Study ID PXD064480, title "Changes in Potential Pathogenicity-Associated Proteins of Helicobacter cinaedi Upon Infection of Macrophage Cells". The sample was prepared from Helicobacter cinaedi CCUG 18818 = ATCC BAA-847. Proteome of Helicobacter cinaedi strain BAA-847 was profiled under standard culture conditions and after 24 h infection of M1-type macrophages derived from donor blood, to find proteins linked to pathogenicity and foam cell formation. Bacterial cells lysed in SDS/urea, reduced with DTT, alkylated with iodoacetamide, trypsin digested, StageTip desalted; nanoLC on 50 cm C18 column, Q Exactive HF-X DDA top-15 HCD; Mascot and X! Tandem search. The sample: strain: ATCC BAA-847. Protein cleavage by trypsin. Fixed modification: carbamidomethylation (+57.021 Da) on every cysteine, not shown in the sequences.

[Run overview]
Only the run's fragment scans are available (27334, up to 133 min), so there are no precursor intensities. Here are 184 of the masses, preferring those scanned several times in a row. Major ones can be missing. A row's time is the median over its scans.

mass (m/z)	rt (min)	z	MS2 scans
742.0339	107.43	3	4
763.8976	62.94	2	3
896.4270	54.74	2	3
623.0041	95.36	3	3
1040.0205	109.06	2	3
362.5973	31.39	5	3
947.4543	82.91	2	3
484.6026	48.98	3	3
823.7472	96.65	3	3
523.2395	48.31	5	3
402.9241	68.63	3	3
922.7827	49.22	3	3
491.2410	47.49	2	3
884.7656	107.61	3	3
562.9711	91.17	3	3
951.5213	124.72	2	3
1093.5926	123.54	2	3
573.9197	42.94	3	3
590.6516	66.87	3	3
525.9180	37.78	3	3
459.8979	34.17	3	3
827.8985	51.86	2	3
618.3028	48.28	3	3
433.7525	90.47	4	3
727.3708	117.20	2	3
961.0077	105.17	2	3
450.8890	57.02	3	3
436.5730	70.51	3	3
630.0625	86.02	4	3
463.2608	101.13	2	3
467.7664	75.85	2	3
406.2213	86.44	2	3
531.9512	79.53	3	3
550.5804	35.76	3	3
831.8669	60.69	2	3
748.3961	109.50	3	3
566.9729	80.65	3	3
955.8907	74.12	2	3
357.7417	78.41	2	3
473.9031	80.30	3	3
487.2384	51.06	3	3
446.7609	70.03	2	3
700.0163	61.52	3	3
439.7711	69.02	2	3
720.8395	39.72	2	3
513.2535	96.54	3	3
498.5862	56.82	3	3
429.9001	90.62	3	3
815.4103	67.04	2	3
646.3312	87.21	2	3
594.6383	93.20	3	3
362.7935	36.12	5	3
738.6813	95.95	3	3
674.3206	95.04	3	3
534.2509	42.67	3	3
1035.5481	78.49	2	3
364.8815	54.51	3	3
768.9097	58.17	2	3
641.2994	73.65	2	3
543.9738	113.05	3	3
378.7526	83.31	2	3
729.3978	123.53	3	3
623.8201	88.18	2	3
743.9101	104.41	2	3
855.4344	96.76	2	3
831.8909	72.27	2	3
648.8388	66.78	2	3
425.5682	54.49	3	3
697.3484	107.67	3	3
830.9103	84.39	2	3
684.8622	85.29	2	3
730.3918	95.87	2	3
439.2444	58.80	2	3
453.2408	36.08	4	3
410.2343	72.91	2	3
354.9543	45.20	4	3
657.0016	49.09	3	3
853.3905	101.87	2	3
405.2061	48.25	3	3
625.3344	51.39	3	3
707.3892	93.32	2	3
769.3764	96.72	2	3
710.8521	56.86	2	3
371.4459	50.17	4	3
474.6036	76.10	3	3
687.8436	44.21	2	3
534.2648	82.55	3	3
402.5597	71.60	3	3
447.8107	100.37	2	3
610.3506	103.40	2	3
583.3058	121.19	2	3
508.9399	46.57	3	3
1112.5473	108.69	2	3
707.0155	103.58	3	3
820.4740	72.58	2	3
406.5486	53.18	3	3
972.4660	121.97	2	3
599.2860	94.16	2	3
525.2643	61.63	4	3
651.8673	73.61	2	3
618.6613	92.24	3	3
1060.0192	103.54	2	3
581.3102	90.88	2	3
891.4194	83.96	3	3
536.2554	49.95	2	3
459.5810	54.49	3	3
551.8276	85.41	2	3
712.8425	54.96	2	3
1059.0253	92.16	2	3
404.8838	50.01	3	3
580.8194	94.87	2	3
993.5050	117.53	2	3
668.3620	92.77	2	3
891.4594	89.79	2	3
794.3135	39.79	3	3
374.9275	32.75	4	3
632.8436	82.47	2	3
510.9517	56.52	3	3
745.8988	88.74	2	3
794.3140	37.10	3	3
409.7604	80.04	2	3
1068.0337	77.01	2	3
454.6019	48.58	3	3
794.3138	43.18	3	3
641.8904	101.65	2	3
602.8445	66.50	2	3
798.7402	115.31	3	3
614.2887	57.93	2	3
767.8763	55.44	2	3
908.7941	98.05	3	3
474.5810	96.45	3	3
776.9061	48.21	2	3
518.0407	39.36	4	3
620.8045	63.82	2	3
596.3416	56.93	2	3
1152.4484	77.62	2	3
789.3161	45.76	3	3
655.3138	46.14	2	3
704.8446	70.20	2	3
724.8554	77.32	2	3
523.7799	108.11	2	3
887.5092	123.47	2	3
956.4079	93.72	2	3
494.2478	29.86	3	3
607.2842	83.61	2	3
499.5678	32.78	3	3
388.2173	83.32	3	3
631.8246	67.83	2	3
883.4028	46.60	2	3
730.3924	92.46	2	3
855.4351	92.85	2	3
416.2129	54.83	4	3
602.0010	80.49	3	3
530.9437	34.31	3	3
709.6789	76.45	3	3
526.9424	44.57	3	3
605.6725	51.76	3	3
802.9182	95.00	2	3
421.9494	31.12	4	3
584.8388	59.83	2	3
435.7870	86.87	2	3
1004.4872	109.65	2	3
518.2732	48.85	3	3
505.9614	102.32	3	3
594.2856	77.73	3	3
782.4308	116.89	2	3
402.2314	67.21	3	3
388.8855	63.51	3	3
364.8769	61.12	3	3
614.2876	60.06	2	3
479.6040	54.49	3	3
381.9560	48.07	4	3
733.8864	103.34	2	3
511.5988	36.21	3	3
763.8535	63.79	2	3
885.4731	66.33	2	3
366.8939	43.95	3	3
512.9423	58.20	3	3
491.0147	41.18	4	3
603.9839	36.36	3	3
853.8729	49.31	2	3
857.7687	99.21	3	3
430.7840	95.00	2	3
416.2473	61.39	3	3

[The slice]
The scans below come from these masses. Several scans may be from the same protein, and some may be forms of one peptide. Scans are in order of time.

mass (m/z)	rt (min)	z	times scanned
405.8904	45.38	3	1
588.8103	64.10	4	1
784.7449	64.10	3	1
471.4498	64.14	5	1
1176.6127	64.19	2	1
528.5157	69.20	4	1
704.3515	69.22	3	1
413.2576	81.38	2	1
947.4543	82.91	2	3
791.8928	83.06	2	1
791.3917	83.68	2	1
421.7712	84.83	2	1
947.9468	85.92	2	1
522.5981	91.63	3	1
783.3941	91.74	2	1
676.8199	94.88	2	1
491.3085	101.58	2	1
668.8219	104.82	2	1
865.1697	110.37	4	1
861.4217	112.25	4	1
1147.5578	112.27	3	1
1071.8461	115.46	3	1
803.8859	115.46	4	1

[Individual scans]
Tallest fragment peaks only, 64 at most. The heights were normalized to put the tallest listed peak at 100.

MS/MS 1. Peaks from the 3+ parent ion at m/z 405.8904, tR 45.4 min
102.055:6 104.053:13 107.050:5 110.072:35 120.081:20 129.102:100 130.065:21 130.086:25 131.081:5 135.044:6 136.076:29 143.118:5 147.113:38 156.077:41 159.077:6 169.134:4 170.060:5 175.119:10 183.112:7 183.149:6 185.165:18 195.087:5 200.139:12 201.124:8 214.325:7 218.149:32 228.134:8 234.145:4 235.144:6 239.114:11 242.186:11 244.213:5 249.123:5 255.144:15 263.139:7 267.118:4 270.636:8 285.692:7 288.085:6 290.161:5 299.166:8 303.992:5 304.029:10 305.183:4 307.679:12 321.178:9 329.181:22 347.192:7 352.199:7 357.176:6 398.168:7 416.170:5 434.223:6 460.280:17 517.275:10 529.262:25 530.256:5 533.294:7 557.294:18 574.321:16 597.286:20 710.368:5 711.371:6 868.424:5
Labelled peaks: 129.102 is y1-H2O, 147.113 is y1, 218.149 is y2, 130.086 is y1-NH3, 529.262 is b5, 329.181 is y3-H2O, 557.294 is y5-NH3, 460.280 is y4, 574.321 is y5, 200.139 is y2-H2O, 242.186 is b2, 201.124 is y2-NH3, 347.192 is y3, 288.085 is int. DGD, 357.176 is int. NLE, 102.055 is imm E
Best candidate: LKDGDINLEAK, probability 99%
Source protein: Beta sliding clamp (dnaN, A0AAI8QI88)

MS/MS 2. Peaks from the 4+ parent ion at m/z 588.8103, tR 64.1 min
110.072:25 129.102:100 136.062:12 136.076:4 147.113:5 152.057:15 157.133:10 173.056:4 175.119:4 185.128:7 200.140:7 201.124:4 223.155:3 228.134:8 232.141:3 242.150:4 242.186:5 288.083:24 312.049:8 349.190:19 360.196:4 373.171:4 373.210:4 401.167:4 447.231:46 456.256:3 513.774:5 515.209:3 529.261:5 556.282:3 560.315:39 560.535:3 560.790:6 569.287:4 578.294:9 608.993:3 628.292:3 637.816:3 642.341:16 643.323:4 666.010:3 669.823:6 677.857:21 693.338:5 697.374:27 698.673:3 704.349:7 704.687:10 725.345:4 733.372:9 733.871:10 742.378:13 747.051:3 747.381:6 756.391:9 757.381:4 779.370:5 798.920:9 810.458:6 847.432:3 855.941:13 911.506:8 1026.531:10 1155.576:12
Labelled peaks: 447.231 is y4, 560.315 is y5, 697.374 is y6, 110.072 is imm H, 288.083 is int. DGD, 677.857 is y12++, 349.190 is y6++, 642.341 is b6, 855.941 is y15++, 742.378 is y13++, 1155.576 is y10, 704.687 is y19+++ isotope, 1026.531 is y9, 733.871 is y13-NH3++, 798.920 is y14++, 756.391 is b7, 733.372 is y13-H2O++, 578.294 is y10++, 228.134 is int. IN, 911.506 is y8, 200.140 is int. AK, 704.349 is y19+++, 560.790 is y20++++ isotope, 747.381 is y20+++ isotope, 810.458 is y7, 529.261 is b5, 242.186 is b2, 513.774 is y9++, 175.119 is y1, 360.196 is y3, 373.171 is int. KED, 401.167 is int. DGDI, 201.124 is int. IS, 569.287 is y10-H2O++, 173.056 is int. DG, 666.010 is y18+++, 232.141 is y2, 847.432 is y15-NH3++, 560.535 is y20++++, 456.256 is y8++, 747.051 is y20+++
Best candidate: LKDGDINLEAKEDTLHISQGR, probability 99%
Source protein: Beta sliding clamp (dnaN, A0AAI8QI88)

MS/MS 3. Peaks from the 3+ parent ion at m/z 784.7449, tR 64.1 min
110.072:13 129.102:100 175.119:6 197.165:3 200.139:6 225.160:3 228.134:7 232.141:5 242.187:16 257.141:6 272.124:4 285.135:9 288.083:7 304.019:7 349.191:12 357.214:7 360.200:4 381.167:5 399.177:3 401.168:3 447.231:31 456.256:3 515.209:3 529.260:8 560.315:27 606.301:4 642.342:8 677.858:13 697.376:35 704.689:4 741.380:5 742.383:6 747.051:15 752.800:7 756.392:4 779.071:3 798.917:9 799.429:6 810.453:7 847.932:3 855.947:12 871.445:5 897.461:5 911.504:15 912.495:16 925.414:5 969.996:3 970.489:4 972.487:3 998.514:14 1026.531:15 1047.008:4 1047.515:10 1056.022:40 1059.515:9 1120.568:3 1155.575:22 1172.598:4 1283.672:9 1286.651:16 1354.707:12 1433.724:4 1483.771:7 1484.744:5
Same neutral mass as scan 2, at another charge and at about the same time. Recurring here: scan 2's y8++, y9, y10, y12++, y13++, y14++, y15++ and y20+++.
Labelled peaks: 1056.022 is y19++, 697.376 is y6, 447.231 is y4, 560.315 is y5, 1155.575 is y10, 242.187 is b2, 912.495 is y16++, 1026.531 is y9, 911.504 is y8, 747.051 is y20+++, 998.514 is b9, 110.072 is imm H, 677.858 is y12++, 349.191 is y6++, 855.947 is y15++, 1354.707 is y12, 1047.515 is y19-NH3++, 798.917 is y14++, 1283.672 is y11, 529.260 is b5, 642.342 is b6, 810.453 is y7, 288.083 is int. DGD, 228.134 is int. IN, 357.214 is b3, 200.139 is int. AK, 742.383 is y13++, 175.119 is y1, 232.141 is y2, 1047.008 is y19-H2O++, 360.200 is y3, 970.489 is y17++ isotope, 756.392 is b7, 779.071 is precursor-NH3+++, 401.168 is int. DGDI, 456.256 is y8++, 225.160 is b2-NH3, 969.996 is y17++
Best candidate: LKDGDINLEAKEDTLHISQGR, probability 99%
Source protein: Beta sliding clamp (dnaN, A0AAI8QI88)

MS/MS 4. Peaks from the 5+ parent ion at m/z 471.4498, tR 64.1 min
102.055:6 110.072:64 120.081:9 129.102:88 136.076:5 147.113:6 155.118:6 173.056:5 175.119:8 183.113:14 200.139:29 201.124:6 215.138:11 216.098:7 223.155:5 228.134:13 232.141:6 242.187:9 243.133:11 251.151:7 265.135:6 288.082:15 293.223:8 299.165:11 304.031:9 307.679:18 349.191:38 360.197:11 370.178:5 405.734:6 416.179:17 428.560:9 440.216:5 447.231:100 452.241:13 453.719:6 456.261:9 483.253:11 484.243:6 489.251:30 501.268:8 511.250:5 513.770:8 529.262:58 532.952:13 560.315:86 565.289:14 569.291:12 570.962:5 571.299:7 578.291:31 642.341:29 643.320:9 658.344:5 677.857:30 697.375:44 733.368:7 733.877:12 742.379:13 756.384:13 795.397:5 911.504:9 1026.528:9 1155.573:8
Labelled peaks: 447.231 is y4, 560.315 is y5, 110.072 is imm H, 529.262 is b5, 697.375 is y6, 349.191 is y6++, 578.291 is y10++, 677.857 is y12++, 200.139 is int. AK, 642.341 is b6, 416.179 is int. KDGD, 288.082 is int. DGD, 183.113 is int. IS-H2O, 228.134 is int. IN, 452.241 is y12+++, 532.952 is y14+++, 756.384 is b7, 742.379 is y13++, 569.291 is y10-H2O++, 215.138 is int. TL, 243.133 is int. LE, 360.197 is y3, 456.261 is y8++, 428.560 is y11+++, 1026.528 is y9, 242.187 is b2, 911.504 is y8, 1155.573 is y10, 175.119 is y1, 513.770 is y9++, 501.268 is a5, 733.368 is y13-H2O++, 216.098 is int. SQ, 251.151 is int. LH, 571.299 is y15+++ isotope, 201.124 is int. IS, 232.141 is y2, 265.135 is b5++, 102.055 is imm E, 405.734 is y7++, 173.056 is int. DG, 570.962 is y15+++, 223.155 is int. LH-CO, 511.250 is b5-H2O
Best candidate: LKDGDINLEAKEDTLHISQGR at M+1, probability 99%
Source protein: Beta sliding clamp (dnaN, A0AAI8QI88)

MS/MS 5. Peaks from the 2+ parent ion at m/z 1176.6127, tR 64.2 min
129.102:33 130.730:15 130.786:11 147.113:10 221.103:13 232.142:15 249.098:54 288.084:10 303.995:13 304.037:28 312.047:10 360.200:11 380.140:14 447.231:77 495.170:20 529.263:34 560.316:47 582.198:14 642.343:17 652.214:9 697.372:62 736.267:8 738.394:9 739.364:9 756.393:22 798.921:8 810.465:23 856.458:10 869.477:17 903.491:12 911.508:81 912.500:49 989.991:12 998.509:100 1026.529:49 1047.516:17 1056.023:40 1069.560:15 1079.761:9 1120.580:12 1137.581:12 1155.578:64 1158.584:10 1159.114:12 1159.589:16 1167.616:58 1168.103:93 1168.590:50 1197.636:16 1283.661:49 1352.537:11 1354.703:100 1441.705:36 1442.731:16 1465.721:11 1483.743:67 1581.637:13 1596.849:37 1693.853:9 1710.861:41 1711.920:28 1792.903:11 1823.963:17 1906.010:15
The same neutral mass as scan 2, in a different charge state and at about the same time. The peaks in common include scan 2's y4, y5, y6, y7, y8, y9, y10 and y14++.
Labelled peaks: 998.509 is b9, 1354.703 is y12, 1168.103 is precursor-NH3++, 911.508 is y8, 447.231 is y4, 1483.743 is y13, 1155.578 is y10, 697.372 is y6, 1167.616 is precursor-H2O++, 912.500 is y16++, 1026.529 is y9, 1283.661 is y11, 560.316 is y5, 1710.861 is y15, 1056.023 is y19++, 1596.849 is y14, 1441.705 is b13, 529.263 is b5, 810.465 is y7, 756.393 is b7, 1047.516 is y19-NH3++, 1823.963 is y16, 869.477 is b8, 642.343 is b6, 1197.636 is b11, 232.142 is y2, 1906.010 is b17, 1069.560 is b10, 989.991 is y18-NH3++, 1137.581 is y10-H2O, 903.491 is y16-H2O++, 1465.721 is y13-H2O, 1792.903 is b16, 360.200 is y3, 288.084 is int. DGD, 1693.853 is y15-NH3, 739.364 is b7-NH3, 798.921 is y14++
Best candidate: LKDGDINLEAKEDTLHISQGR, probability 95%
Source protein: Beta sliding clamp (dnaN, A0AAI8QI88)

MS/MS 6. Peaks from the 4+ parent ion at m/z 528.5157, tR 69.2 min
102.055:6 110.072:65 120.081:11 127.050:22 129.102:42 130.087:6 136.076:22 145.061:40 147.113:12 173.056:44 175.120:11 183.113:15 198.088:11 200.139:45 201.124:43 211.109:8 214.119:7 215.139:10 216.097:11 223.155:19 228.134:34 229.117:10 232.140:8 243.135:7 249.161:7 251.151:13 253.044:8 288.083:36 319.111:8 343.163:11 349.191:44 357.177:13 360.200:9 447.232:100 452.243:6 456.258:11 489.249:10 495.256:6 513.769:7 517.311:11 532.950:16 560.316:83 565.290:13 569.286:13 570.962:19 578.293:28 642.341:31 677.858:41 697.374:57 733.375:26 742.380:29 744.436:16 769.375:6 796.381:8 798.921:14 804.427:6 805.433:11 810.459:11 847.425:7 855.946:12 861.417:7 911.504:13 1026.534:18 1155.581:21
Relative to scan 5, this peptide measures about 241.18 Da lighter. Recurring here: that scan's y4, y5, y6, y7, y8, y9, y10 and y14++. Moved by the same mass: that scan's b5 to 288.083 (b3 here).
Labelled peaks: 447.232 is y4, 560.316 is y5, 110.072 is imm H, 697.374 is y6, 200.139 is int. AK, 349.191 is y6++, 173.056 is b2, 201.124 is int. IS, 677.858 is y12++, 145.061 is a2, 288.083 is b3, 228.134 is int. IN, 642.341 is y11++, 742.380 is y13++, 578.293 is y10++, 733.375 is y13-H2O++, 1155.581 is y10, 570.962 is y15+++, 223.155 is int. LH-CO, 1026.534 is y9, 532.950 is y14+++, 183.113 is int. IS-H2O, 798.921 is y14++, 251.151 is int. LH, 357.177 is int. NLE, 911.504 is y8, 569.286 is y10-H2O++, 855.946 is y15++, 198.088 is int. SQ-H2O, 810.459 is y7, 456.258 is y8++, 216.097 is int. SQ, 175.120 is y1, 343.163 is int. DIN, 229.117 is int. DI, 215.139 is int. TL, 360.200 is y3, 232.140 is y2, 513.769 is y9++, 847.425 is y15-NH3++, 243.135 is int. LE, 452.243 is y12+++, 495.256 is y13+++, 102.055 is imm E
Best candidate: DGDINLEAKEDTLHISQGR, probability 99%
Source protein: Beta sliding clamp (dnaN, A0AAI8QI88)

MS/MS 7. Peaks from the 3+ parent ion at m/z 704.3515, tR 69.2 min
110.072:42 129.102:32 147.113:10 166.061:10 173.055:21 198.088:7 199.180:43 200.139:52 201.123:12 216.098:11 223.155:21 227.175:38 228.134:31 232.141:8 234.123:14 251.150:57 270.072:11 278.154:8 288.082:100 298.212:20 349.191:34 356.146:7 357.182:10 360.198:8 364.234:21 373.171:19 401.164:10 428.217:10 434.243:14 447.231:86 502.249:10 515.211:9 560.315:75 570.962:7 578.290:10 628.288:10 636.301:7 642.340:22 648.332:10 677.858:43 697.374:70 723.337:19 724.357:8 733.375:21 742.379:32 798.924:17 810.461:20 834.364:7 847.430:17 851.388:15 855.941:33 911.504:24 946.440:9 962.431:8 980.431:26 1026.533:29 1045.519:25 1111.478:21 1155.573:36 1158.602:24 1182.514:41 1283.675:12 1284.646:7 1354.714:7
Same neutral mass as scan 6, at another charge and at about the same time. Shared peaks include scan 6's y9, y10, y10++, y11++, y12++, y13++, y14++ and y15++.
Labelled peaks: 288.082 is b3, 447.231 is y4, 560.315 is y5, 697.374 is y6, 251.150 is int. LH, 200.139 is int. AK, 677.858 is y12++, 110.072 is imm H, 1155.573 is y10, 349.191 is y6++, 855.941 is y15++, 742.379 is y13++, 228.134 is int. IN, 1026.533 is y9, 911.504 is y8, 642.340 is y11++, 173.055 is b2, 223.155 is int. LH-CO, 733.375 is y13-H2O++, 364.234 is int. LHI, 810.461 is y7, 373.171 is a4, 847.430 is y15-NH3++, 798.924 is y14++, 1283.675 is y11, 201.123 is int. IS, 270.072 is b3-H2O, 216.098 is int. SQ, 578.290 is y10++, 401.164 is b4, 628.288 is b6, 428.217 is int. NLEA, 515.211 is b5, 232.141 is y2, 360.198 is y3, 1354.714 is y12, 198.088 is int. SQ-H2O
Best candidate: DGDINLEAKEDTLHISQGR, probability 99%
Source protein: Beta sliding clamp (dnaN, A0AAI8QI88)
Probably mixed in: ILAMEQSSDGVMK (2+, m/z 704.84): 147.113 is y1, 227.175 is b2, 278.154 is y2, 298.212 is b3, 434.243 is y4, 636.301 is y6, 723.337 is y7, 851.388 is y8, 980.431 is y9, 1111.478 is y10, 1182.514 is y11

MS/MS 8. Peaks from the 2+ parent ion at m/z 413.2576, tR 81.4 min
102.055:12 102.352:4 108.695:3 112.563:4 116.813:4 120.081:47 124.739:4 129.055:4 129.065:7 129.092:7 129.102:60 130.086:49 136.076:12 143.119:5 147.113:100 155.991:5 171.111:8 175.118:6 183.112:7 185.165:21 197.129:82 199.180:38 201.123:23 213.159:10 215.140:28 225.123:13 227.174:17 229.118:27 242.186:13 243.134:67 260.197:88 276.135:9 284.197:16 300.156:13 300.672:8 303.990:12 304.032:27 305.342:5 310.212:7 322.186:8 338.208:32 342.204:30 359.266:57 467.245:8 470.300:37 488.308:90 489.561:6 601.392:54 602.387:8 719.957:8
Labelled peaks: 147.113 is y1, 488.308 is y4, 260.197 is y2, 197.129 is a2, 129.102 is y1-H2O, 601.392 is y5, 130.086 is y1-NH3, 199.180 is int. IL-CO, 470.300 is y4-H2O, 338.208 is b3, 342.204 is int. ILD, 229.118 is int. LD, 201.123 is int. LD-CO, 227.174 is int. IL, 225.123 is b2, 242.186 is y2-H2O, 310.212 is a3
Best candidate: (-17.03)-QILDIIK, probability 98%
Source protein: Beta sliding clamp (dnaN, A0AAI8QI88)

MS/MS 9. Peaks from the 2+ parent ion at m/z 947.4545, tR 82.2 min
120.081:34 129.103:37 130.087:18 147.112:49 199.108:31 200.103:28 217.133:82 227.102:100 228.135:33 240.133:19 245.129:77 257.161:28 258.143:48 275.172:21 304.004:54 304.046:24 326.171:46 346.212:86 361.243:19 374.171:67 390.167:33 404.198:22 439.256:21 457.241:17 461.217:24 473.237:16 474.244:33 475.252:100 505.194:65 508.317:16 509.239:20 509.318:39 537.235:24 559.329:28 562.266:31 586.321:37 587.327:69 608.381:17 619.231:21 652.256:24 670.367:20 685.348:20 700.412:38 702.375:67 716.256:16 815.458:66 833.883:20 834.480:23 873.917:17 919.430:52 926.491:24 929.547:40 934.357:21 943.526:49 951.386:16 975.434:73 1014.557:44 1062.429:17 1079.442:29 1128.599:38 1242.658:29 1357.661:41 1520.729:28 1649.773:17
Labelled peaks: 227.102 is int. PE, 475.252 is y4, 346.212 is y3, 217.133 is a2, 245.129 is b2, 374.171 is b3, 702.375 is y6, 815.458 is y7, 505.194 is int. PEYD, 147.112 is y1, 943.526 is y8, 258.143 is y2-NH3, 1014.557 is y9, 1357.661 is y12, 1128.599 is y10, 129.103 is y1-H2O, 120.081 is imm F, 228.135 is int. IN, 390.167 is int. PEY, 199.108 is int. PE-CO, 1242.658 is y11, 1079.442 is b9, 1520.729 is y13, 200.103 is int. AQ, 257.161 is y2-H2O, 926.491 is y8-NH3, 652.256 is b5, 537.235 is b4, 619.231 is int. PEYDN, 934.357 is b8-NH3, 275.172 is y2, 509.239 is a4, 685.348 is y6-NH3, 130.087 is y1-NH3, 457.241 is y4-H2O, 1062.429 is b9-NH3, 873.917 is y15++, 1649.773 is y14, 951.386 is b8
Best candidate: FPEYDNNAQINIEAQK, probability 99%
Source protein: Beta sliding clamp (dnaN, A0AAI8QI88)

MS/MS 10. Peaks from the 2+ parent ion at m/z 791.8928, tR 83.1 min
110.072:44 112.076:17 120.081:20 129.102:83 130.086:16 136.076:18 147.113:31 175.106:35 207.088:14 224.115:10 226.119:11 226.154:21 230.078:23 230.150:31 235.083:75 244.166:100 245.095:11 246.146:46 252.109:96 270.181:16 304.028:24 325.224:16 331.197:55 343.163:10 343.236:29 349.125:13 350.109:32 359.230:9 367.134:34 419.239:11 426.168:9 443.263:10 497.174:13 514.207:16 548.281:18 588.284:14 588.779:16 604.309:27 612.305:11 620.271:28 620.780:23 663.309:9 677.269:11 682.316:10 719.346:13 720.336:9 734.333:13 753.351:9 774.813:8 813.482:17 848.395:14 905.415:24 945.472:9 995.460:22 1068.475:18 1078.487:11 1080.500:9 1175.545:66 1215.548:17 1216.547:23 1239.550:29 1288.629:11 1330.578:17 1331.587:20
Labelled peaks: 1175.545 is y10-CH4SO, 230.150 is b2, 1239.550 is y10, 343.236 is b3, 620.271 is y10++, 995.460 is y8, 120.081 is imm F, 548.281 is y4, 325.224 is b3-H2O, 848.395 is y7, 734.333 is y6, 419.239 is y3, 1288.629 is y11-CH4SO, 663.309 is y5
Best candidate: TKLPM(+15.99)FNADEFPR at M+1, probability 99%
Source protein: Beta sliding clamp (dnaN, A0AAI8QI88)

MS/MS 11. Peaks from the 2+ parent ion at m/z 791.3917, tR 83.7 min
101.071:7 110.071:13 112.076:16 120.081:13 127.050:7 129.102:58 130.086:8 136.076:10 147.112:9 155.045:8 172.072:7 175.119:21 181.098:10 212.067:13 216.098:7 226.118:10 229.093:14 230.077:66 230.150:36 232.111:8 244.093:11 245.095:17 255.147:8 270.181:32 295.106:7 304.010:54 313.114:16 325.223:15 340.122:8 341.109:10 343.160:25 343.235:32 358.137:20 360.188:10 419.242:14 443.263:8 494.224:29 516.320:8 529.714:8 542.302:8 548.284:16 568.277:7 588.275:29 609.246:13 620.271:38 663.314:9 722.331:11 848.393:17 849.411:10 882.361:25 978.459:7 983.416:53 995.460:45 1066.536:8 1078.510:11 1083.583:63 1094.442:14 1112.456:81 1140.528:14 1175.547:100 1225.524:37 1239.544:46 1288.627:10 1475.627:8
Labelled peaks: 1175.547 is y10-CH4SO, 1239.544 is y10, 995.460 is y8, 620.271 is y10++, 230.150 is b2, 343.235 is b3, 588.275 is y10-CH4SO++, 175.119 is y1, 848.393 is y7, 548.284 is y4, 325.223 is b3-H2O, 419.242 is y3, 120.081 is imm F, 1288.627 is y11-CH4SO, 663.314 is y5, 255.147 is y2-NH3
Best candidate: TKLPM(+15.99)FNADEFPR, probability 99%
Source protein: Beta sliding clamp (dnaN, A0AAI8QI88)
Probably mixed in: NGGEIETCLDMGMR (2+, m/z 791.84): 172.072 is b2, 229.093 is b3, 358.137 is b4, 494.224 is y4, 609.246 is y5, 722.331 is y6, 882.361 is y7, 983.416 is y8, 1112.456 is y9

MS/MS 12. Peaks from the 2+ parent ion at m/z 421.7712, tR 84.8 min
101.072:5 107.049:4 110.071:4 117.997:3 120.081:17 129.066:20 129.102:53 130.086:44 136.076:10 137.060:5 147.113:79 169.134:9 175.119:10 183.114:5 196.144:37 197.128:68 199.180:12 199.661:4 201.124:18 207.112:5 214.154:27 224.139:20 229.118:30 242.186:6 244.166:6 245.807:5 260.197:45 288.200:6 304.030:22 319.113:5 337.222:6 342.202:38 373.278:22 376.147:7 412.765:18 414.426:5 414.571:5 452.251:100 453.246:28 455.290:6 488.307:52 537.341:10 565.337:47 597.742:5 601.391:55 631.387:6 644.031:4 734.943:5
Compared with scan 8, this peptide measures about 17.03 Da heavier. Shared peaks include scan 8's y1, y2, y4 and y5.
Labelled peaks: 452.251 is b4-H2O, 147.113 is y1, 601.391 is y5, 129.102 is y1-H2O, 488.307 is y4, 565.337 is b5-H2O, 260.197 is y2, 130.086 is y1-NH3, 342.202 is int. ILD, 229.118 is int. LD, 214.154 is a2, 373.278 is y3, 224.139 is b2-H2O, 412.765 is precursor-H2O++, 201.124 is int. LD-CO, 455.290 is int. ILDI, 242.186 is y2-H2O, 337.222 is b3-H2O, 101.072 is a1
Best candidate: QILDIIK, probability 99%
Source protein: Beta sliding clamp (dnaN, A0AAI8QI88)

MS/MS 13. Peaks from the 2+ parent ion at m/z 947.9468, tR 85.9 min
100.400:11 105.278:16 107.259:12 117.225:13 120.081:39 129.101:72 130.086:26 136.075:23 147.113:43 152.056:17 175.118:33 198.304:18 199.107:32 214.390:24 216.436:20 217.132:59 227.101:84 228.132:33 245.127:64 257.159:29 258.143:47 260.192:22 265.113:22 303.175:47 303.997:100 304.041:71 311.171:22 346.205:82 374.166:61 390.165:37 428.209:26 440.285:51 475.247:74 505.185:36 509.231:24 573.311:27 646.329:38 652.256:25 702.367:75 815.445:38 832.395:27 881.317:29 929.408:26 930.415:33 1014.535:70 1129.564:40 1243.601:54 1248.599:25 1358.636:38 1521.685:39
Against scan 9, the neutral mass is about 0.98 Da heavier. The peaks in common include that scan's b3, b5, y1, y3, y4, y6, y7 and y9. Shifted by that mass: scan 9's y10 to 1129.564, y12 to 1358.636, y13 to 1521.685.
Labelled peaks: 346.205 is y3, 702.367 is y6, 475.247 is y4, 129.101 is y1-H2O, 1014.535 is y9, 245.127 is b2, 374.166 is b3, 217.132 is a2, 1243.601 is y11, 258.143 is y2-NH3, 147.113 is y1, 1129.564 is y10, 120.081 is imm F, 1521.685 is y13, 1358.636 is y12, 815.445 is y7, 505.185 is int. PEYD, 881.317 is b7, 257.159 is y2-H2O, 428.209 is int. N(+0.98)AQI, 130.086 is y1-NH3, 652.256 is b5, 136.075 is imm Y
Best candidate: FPEYDNN(+0.98)AQINIEAQK, probability 95%
Source protein: Beta sliding clamp (dnaN, A0AAI8QI88)

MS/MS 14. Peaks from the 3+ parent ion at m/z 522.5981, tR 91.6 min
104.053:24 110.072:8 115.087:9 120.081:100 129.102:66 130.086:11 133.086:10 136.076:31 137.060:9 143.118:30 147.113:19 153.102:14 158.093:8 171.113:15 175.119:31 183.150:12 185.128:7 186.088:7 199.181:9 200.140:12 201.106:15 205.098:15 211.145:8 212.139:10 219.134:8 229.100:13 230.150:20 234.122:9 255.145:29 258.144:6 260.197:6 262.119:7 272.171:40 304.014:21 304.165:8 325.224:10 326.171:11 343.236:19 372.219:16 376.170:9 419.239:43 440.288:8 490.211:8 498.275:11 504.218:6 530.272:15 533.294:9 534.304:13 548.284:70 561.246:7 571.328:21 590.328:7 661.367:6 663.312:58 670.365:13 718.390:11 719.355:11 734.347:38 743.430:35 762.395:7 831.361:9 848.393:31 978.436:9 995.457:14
Against scan 11, the neutral mass is about 16.00 Da lighter. Recurring here: scan 11's b2, b3, y1, y3, y4, y5, y7 and y8.
Labelled peaks: 120.081 is imm F, 548.284 is y4, 663.312 is y5, 419.239 is y3, 272.171 is y2, 734.347 is y6, 175.119 is y1, 848.393 is y7, 255.145 is y2-NH3, 104.053 is imm M, 571.328 is b5, 230.150 is b2, 343.236 is b3, 530.272 is y4-H2O, 201.106 is int. PM-CO, 995.457 is y8, 229.100 is int. PM, 183.150 is int. LP-CO, 718.390 is b6, 325.224 is b3-H2O, 212.139 is b2-H2O, 978.436 is y8-NH3, 831.361 is y7-NH3, 234.122 is int. FN-CO, 376.170 is int. PMF, 490.211 is int. PMFN, 211.145 is int. LP, 158.093 is y1-NH3, 440.288 is b4, 262.119 is int. FN, 561.246 is int. PMFNA, 186.088 is int. NA
Best candidate: TKLPMFNADEFPR, probability 98%
Source protein: Beta sliding clamp (dnaN, A0AAI8QI88)

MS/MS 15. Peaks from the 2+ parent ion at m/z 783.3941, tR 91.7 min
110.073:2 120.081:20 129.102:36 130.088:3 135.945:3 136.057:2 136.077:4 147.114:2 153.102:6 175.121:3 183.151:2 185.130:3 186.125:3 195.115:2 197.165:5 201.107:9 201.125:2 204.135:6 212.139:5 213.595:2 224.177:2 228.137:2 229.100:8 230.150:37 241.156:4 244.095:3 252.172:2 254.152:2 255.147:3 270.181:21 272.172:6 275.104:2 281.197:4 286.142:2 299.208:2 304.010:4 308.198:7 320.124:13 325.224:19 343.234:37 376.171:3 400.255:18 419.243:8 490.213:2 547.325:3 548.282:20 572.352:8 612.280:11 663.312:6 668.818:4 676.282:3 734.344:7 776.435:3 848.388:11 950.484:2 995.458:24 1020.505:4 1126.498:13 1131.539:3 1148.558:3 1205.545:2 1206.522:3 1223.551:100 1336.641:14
Same neutral mass as scan 14, at another charge and at about the same time. Recurring here: scan 14's y1, y2, y3, y4, y5, y6, y7 and y8.
Labelled peaks: 1223.551 is y10, 343.234 is b3, 230.150 is b2, 995.458 is y8, 120.081 is imm F, 548.282 is y4, 325.224 is b3-H2O, 1336.641 is y11, 1126.498 is y9, 848.388 is y7, 612.280 is y10++, 201.107 is int. PM-CO, 419.243 is y3, 229.100 is int. PM, 734.344 is y6, 663.312 is y5, 272.172 is y2, 212.139 is b2-H2O, 668.818 is y11++, 175.121 is y1, 376.171 is int. PMF, 1206.522 is y10-NH3, 255.147 is y2-NH3, 1205.545 is y10-H2O, 490.213 is int. PMFN
Best candidate: TKLPMFNADEFPR, probability 99%
Source protein: Beta sliding clamp (dnaN, A0AAI8QI88)

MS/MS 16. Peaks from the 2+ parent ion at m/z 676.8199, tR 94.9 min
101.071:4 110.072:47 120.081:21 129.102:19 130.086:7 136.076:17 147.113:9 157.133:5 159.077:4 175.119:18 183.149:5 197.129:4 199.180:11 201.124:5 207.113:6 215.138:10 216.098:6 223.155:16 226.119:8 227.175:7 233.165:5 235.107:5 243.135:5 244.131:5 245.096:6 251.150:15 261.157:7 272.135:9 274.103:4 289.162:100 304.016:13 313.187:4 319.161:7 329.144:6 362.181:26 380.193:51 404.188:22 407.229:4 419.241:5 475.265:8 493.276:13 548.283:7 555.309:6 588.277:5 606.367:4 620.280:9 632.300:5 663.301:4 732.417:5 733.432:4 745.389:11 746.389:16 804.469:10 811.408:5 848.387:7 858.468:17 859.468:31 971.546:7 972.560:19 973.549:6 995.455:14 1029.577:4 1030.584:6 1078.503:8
Compared with scan 11, this peptide measures about 229.14 Da lighter. Shared peaks include scan 11's y1, y3, y4, y5, y7, y8 and y10++.
Labelled peaks: 120.081 is imm F, 175.119 is y1, 995.455 is y8, 620.280 is y10++, 1078.503 is y9-CH4SO, 548.283 is y4, 848.387 is y7, 183.149 is a2, 419.241 is y3, 588.277 is y10-CH4SO++, 663.301 is y5
Best candidate: LPM(+15.99)FNADEFPR, probability 90%
Source protein: Beta sliding clamp (dnaN, A0AAI8QI88)

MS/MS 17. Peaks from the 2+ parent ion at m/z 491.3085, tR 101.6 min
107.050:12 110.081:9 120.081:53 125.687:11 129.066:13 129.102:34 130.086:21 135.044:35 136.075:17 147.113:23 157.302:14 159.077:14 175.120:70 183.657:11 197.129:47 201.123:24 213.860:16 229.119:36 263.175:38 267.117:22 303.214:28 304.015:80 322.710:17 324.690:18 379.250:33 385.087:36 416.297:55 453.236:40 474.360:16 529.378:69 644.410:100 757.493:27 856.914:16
Compared with scan 8, this peptide measures about 156.10 Da heavier. Shifted by that mass: that scan's y1 to 303.214 (y2 here), y2 to 416.297 (y3 here), y4 to 644.410 (y5 here), y5 to 757.493 (y6 here).
Labelled peaks: 644.410 is y5, 175.120 is y1, 529.378 is y4, 416.297 is y3, 197.129 is a2, 453.236 is b4, 229.119 is int. LD, 379.250 is y6++, 303.214 is y2, 757.493 is y6, 201.123 is int. LD-CO, 322.710 is y5++
Best candidate: (-17.03)-QILDIIKR, probability 99%
Source protein: Beta sliding clamp (dnaN, A0AAI8QI88)

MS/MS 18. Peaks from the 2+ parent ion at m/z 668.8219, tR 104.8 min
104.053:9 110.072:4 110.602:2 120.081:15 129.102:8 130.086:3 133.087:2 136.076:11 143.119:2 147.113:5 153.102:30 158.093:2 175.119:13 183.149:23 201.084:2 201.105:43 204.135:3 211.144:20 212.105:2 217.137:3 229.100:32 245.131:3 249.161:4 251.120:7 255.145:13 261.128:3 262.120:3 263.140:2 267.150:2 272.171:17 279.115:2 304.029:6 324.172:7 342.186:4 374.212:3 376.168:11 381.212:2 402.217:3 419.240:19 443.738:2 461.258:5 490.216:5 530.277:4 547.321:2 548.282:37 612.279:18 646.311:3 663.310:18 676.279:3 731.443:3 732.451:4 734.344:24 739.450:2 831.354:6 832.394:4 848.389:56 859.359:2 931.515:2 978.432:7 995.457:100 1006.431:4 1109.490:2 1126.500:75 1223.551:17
Compared with scan 16, this peptide measures about 16.00 Da lighter. Shared peaks include that scan's y1, y3, y4, y5, y7 and y8. Shifted by that mass, divided by the ion's charge: that scan's y10++ to 612.279.
Labelled peaks: 995.457 is y8, 1126.500 is y9, 848.389 is y7, 201.105 is int. PM-CO, 548.282 is y4, 229.100 is int. PM, 734.344 is y6, 183.149 is a2, 211.144 is b2, 419.240 is y3, 663.310 is y5, 612.279 is y10++, 1223.551 is y10, 272.171 is y2, 120.081 is imm F, 255.145 is y2-NH3, 175.119 is y1, 376.168 is int. PMF, 104.053 is imm M, 324.172 is b3-H2O, 251.120 is int. MF-CO, 978.432 is y8-NH3, 342.186 is b3, 530.277 is y4-H2O, 676.279 is int. PMFNAD, 262.120 is int. FN, 402.217 is y3-NH3, 279.115 is int. MF, 158.093 is y1-NH3
Best candidate: LPMFNADEFPR, probability 99%
Source protein: Beta sliding clamp (dnaN, A0AAI8QI88)

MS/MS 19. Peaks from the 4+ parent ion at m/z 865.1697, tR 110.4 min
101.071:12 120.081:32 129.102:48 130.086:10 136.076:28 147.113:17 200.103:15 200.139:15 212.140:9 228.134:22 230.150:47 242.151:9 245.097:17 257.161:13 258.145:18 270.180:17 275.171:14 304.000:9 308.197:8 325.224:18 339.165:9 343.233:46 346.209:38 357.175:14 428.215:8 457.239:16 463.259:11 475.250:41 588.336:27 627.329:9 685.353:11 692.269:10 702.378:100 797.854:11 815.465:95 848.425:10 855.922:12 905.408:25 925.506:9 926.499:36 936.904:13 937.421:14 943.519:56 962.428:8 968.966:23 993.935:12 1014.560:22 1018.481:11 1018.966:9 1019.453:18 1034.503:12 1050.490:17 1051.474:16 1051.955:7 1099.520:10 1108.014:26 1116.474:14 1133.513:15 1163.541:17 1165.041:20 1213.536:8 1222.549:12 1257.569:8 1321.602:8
Labelled peaks: 702.378 is y6, 815.465 is y7, 943.519 is y8, 129.102 is y1-H2O, 230.150 is b2, 343.233 is b3, 475.250 is y4, 346.209 is y3, 926.499 is y8-NH3, 120.081 is imm F, 136.076 is imm Y, 588.336 is y5, 1108.014 is b18++, 968.966 is b16++, 228.134 is int. IN, 1014.560 is y9, 1165.041 is b19++, 325.224 is b3-H2O, 258.145 is y2-NH3, 245.097 is int. PM(+15.99), 1163.541 is b10, 147.113 is y1, 1050.490 is b17++, 457.239 is y4-H2O, 200.139 is int. IN-CO, 200.103 is int. AQ, 357.175 is int. NIE, 275.171 is y2, 257.161 is y2-H2O, 855.922 is b14++, 1034.503 is b9, 101.071 is imm Q, 463.259 is y8-H2O++, 685.353 is y6-NH3, 848.425 is b7, 130.086 is y1-NH3, 692.269 is int. PM(+15.99)FNAD, 339.165 is int. NIE-H2O, 242.151 is int. QI, 212.140 is b2-H2O, 627.329 is int. PRFPE, 925.506 is y8-H2O, 428.215 is int. NIEA, 1257.569 is b21++, 1213.536 is b20-NH3++, 1321.602 is b22++
Best candidate: TKLPM(+15.99)FNADEFPRFPEYDNNAQINIEAQK at M+1, probability 99%
Source protein: Beta sliding clamp (dnaN, A0AAI8QI88)

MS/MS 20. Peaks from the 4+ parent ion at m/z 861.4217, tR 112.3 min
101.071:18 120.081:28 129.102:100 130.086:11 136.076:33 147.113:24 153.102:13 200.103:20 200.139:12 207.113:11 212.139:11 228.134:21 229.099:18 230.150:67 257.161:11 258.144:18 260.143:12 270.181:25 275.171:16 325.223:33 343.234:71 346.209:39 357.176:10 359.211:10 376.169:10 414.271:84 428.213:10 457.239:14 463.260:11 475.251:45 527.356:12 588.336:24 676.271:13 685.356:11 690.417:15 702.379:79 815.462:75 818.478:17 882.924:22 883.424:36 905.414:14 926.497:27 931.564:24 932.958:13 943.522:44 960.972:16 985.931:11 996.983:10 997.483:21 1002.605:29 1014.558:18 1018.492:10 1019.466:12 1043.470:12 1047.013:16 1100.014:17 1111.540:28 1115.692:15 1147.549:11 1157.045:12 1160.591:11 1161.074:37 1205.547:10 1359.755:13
Labelled peaks: 129.102 is y1-H2O, 702.379 is y6, 815.462 is y7, 343.234 is b3, 230.150 is b2, 475.251 is y4, 943.522 is y8, 346.209 is y3, 325.223 is b3-H2O, 136.076 is imm Y, 120.081 is imm F, 926.497 is y8-NH3, 588.336 is y5, 147.113 is y1, 228.134 is int. IN, 200.103 is int. AQ, 258.144 is y2-NH3, 229.099 is int. PM, 1014.558 is y9, 101.071 is imm Q, 1100.014 is b18++, 960.972 is b16++, 275.171 is y2, 457.239 is y4-H2O, 1157.045 is b19++, 200.139 is int. IN-CO, 257.161 is y2-H2O, 685.356 is y6-NH3, 1147.549 is b10, 130.086 is y1-NH3, 463.260 is y8-H2O++, 212.139 is b2-H2O, 1205.547 is b20-NH3++, 357.176 is int. NIE, 376.169 is int. PMF, 428.213 is int. NIEA
Best candidate: TKLPMFNADEFPRFPEYDNNAQINIEAQK at M+2, probability 98%
Source protein: Beta sliding clamp (dnaN, A0AAI8QI88)

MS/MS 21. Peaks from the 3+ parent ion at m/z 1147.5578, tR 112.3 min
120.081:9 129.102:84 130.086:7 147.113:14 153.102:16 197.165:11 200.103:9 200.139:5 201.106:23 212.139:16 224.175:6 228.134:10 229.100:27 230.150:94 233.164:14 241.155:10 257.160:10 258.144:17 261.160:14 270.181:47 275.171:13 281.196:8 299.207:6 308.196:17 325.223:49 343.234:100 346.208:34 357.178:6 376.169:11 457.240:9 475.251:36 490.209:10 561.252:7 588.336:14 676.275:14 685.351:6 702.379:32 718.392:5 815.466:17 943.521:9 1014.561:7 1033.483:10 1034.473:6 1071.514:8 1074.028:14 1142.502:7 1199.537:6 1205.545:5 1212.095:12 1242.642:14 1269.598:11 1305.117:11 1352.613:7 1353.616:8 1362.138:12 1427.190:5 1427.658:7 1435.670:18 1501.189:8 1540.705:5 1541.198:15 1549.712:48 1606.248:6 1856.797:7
Compared with scan 9, the neutral mass is about 1546.76 Da heavier. Shared peaks include that scan's y2, y3, y4, y6, y7, y8, y9 and y11.
Labelled peaks: 343.234 is b3, 230.150 is b2, 129.102 is y1-H2O, 325.223 is b3-H2O, 1549.712 is y26++, 475.251 is y4, 346.208 is y3, 702.379 is y6, 229.100 is int. PM, 201.106 is int. PM-CO, 1435.670 is y24++, 258.144 is y2-NH3, 815.466 is y7, 212.139 is b2-H2O, 1541.198 is y26-NH3++, 588.336 is y5, 147.113 is y1, 676.275 is int. PMFNAD, 1242.642 is y11, 1074.028 is y18++, 275.171 is y2, 1212.095 is y20++, 1362.138 is y23++, 1269.598 is y21++, 1305.117 is y22++, 376.169 is int. PMF, 257.160 is y2-H2O, 1033.483 is y26+++, 228.134 is int. IN, 490.209 is int. PMFN, 120.081 is imm F, 943.521 is y8, 457.240 is y4-H2O, 200.103 is int. AQ, 1501.189 is y25++, 1353.616 is y23-NH3++, 561.252 is int. PMFNA, 130.086 is y1-NH3, 1014.561 is y9, 1606.248 is y27++, 685.351 is y6-NH3, 357.178 is int. NIE, 200.139 is int. IN-CO, 1205.545 is b20-NH3++, 1540.705 is y26-H2O++, 718.392 is b6
Best candidate: TKLPMFNADEFPRFPEYDNNAQINIEAQK, probability 99%
Source protein: Beta sliding clamp (dnaN, A0AAI8QI88)

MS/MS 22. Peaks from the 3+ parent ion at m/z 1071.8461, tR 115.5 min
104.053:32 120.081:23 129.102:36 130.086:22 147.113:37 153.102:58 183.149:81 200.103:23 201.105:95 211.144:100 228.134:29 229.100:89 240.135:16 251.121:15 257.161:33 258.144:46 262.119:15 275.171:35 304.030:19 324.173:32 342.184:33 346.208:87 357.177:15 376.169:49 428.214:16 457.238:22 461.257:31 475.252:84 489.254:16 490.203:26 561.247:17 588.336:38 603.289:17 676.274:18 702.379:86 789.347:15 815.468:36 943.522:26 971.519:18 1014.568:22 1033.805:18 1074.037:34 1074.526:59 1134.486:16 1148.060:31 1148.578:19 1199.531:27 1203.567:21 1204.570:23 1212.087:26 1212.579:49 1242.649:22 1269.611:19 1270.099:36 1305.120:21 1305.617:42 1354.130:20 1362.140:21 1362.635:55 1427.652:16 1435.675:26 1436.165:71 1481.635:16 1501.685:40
Labelled peaks: 211.144 is b2, 201.105 is int. PM-CO, 229.100 is int. PM, 346.208 is y3, 702.379 is y6, 475.252 is y4, 183.149 is a2, 1436.165 is y24++, 1074.526 is y18++, 1362.635 is y23++, 1212.579 is y20++, 376.169 is int. PMF, 258.144 is y2-NH3, 1305.617 is y22++, 1501.685 is y25++, 588.336 is y5, 147.113 is y1, 815.468 is y7, 129.102 is y1-H2O, 1270.099 is y21++, 275.171 is y2, 342.184 is b3, 257.161 is y2-H2O, 324.173 is b3-H2O, 104.053 is imm M, 1148.060 is y19++, 461.257 is a4, 228.134 is int. IN, 1199.531 is b20++, 943.522 is y8, 120.081 is imm F, 200.103 is int. AQ, 457.238 is y4-H2O, 130.086 is y1-NH3, 1014.568 is y9, 1203.567 is y20-H2O++, 1354.130 is y23-NH3++, 1033.805 is y26+++, 676.274 is int. PMFNAD, 603.289 is b5, 561.247 is int. PMFNA, 428.214 is int. N(+0.98)AQI, 1427.652 is y24-NH3++, 489.254 is b4, 262.119 is int. FN, 357.177 is int. NIE
Best candidate: LPMFNADEFPRFPEYDNN(+0.98)AQINIEAQK at M+1, probability 35%; alternatively LPMFNADEFPRFPEYDN(+0.98)NAQINIEAQK at M+1, probability 30%; alternatively LPMFNADEFPRFPEYDNNAQINIEAQK at M+2, probability 20%
Source protein: Beta sliding clamp (dnaN, A0AAI8QI88)

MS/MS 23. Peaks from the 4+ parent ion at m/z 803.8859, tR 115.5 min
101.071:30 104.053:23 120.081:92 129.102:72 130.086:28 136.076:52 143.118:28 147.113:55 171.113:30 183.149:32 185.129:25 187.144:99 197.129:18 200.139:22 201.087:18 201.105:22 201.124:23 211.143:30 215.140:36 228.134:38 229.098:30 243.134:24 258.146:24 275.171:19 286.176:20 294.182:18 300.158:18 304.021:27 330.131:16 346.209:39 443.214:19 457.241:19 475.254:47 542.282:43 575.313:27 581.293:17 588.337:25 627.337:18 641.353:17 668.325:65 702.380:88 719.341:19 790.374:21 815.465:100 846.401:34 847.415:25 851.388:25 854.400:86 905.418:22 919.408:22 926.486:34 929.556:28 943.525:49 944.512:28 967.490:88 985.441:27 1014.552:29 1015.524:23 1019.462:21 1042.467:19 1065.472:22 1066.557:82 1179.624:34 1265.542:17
Labelled peaks: 815.465 is y7, 120.081 is imm F, 702.380 is y6, 129.102 is y1-H2O, 147.113 is y1, 136.076 is imm Y, 943.525 is y8, 475.254 is y4, 346.209 is y3, 228.134 is int. IN, 215.140 is int. IE-CO, 846.401 is b14++, 183.149 is a2, 101.071 is imm Q, 211.143 is b2, 1014.552 is y9, 130.086 is y1-NH3, 985.441 is b16++, 588.337 is y5, 243.134 is int. IE, 258.146 is y2-NH3, 104.053 is imm M, 1065.472 is b9, 200.139 is int. IN-CO, 275.171 is y2, 457.241 is y4-H2O, 1042.467 is b17++, 201.087 is int. EA
Best candidate: LPMFNADEFPRFPEYDNNAQINIEAQK at M+1, probability 98%
Source protein: Beta sliding clamp (dnaN, A0AAI8QI88)

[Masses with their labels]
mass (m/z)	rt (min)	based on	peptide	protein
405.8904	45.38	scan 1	LKDGDINLEAK	dnaN
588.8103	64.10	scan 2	LKDGDINLEAKEDTLHISQGR	dnaN
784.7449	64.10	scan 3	LKDGDINLEAKEDTLHISQGR	dnaN
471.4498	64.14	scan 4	LKDGDINLEAKEDTLHISQGR at M+1	dnaN
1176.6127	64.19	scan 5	LKDGDINLEAKEDTLHISQGR	dnaN
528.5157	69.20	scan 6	DGDINLEAKEDTLHISQGR	dnaN
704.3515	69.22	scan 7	DGDINLEAKEDTLHISQGR	dnaN
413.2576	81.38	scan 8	(-17.03)-QILDIIK	dnaN
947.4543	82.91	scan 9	FPEYDNNAQINIEAQK	dnaN
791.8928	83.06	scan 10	TKLPM(+15.99)FNADEFPR at M+1	dnaN
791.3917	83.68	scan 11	TKLPM(+15.99)FNADEFPR	dnaN
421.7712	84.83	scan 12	QILDIIK	dnaN
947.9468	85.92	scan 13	FPEYDNN(+0.98)AQINIEAQK	dnaN
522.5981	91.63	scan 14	TKLPMFNADEFPR	dnaN
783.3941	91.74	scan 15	TKLPMFNADEFPR	dnaN
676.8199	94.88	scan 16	LPM(+15.99)FNADEFPR	dnaN
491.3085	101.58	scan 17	(-17.03)-QILDIIKR	dnaN
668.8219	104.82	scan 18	LPMFNADEFPR	dnaN
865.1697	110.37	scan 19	TKLPM(+15.99)FNADEFPRFPEYDNNAQINIEAQK at M+1	dnaN
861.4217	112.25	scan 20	TKLPMFNADEFPRFPEYDNNAQINIEAQK at M+2	dnaN
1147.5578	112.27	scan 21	TKLPMFNADEFPRFPEYDNNAQINIEAQK	dnaN
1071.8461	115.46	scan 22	LPMFNADEFPRFPEYDNN(+0.98)AQINIEAQK at M+1 (uncertain)	dnaN
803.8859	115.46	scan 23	LPMFNADEFPRFPEYDNNAQINIEAQK at M+1	dnaN

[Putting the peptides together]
- Scans 1, 2, 3, 4, 5, 6, 7, 8, 9, 10, 11, 12, 13, 14, 15, 16, 17, 18, 19, 20, 21, 22 and 23: 10 peptides of Beta sliding clamp (dnaN, A0AAI8QI88). These scans cover residues 73-101 and 104-132 of its 353 residues.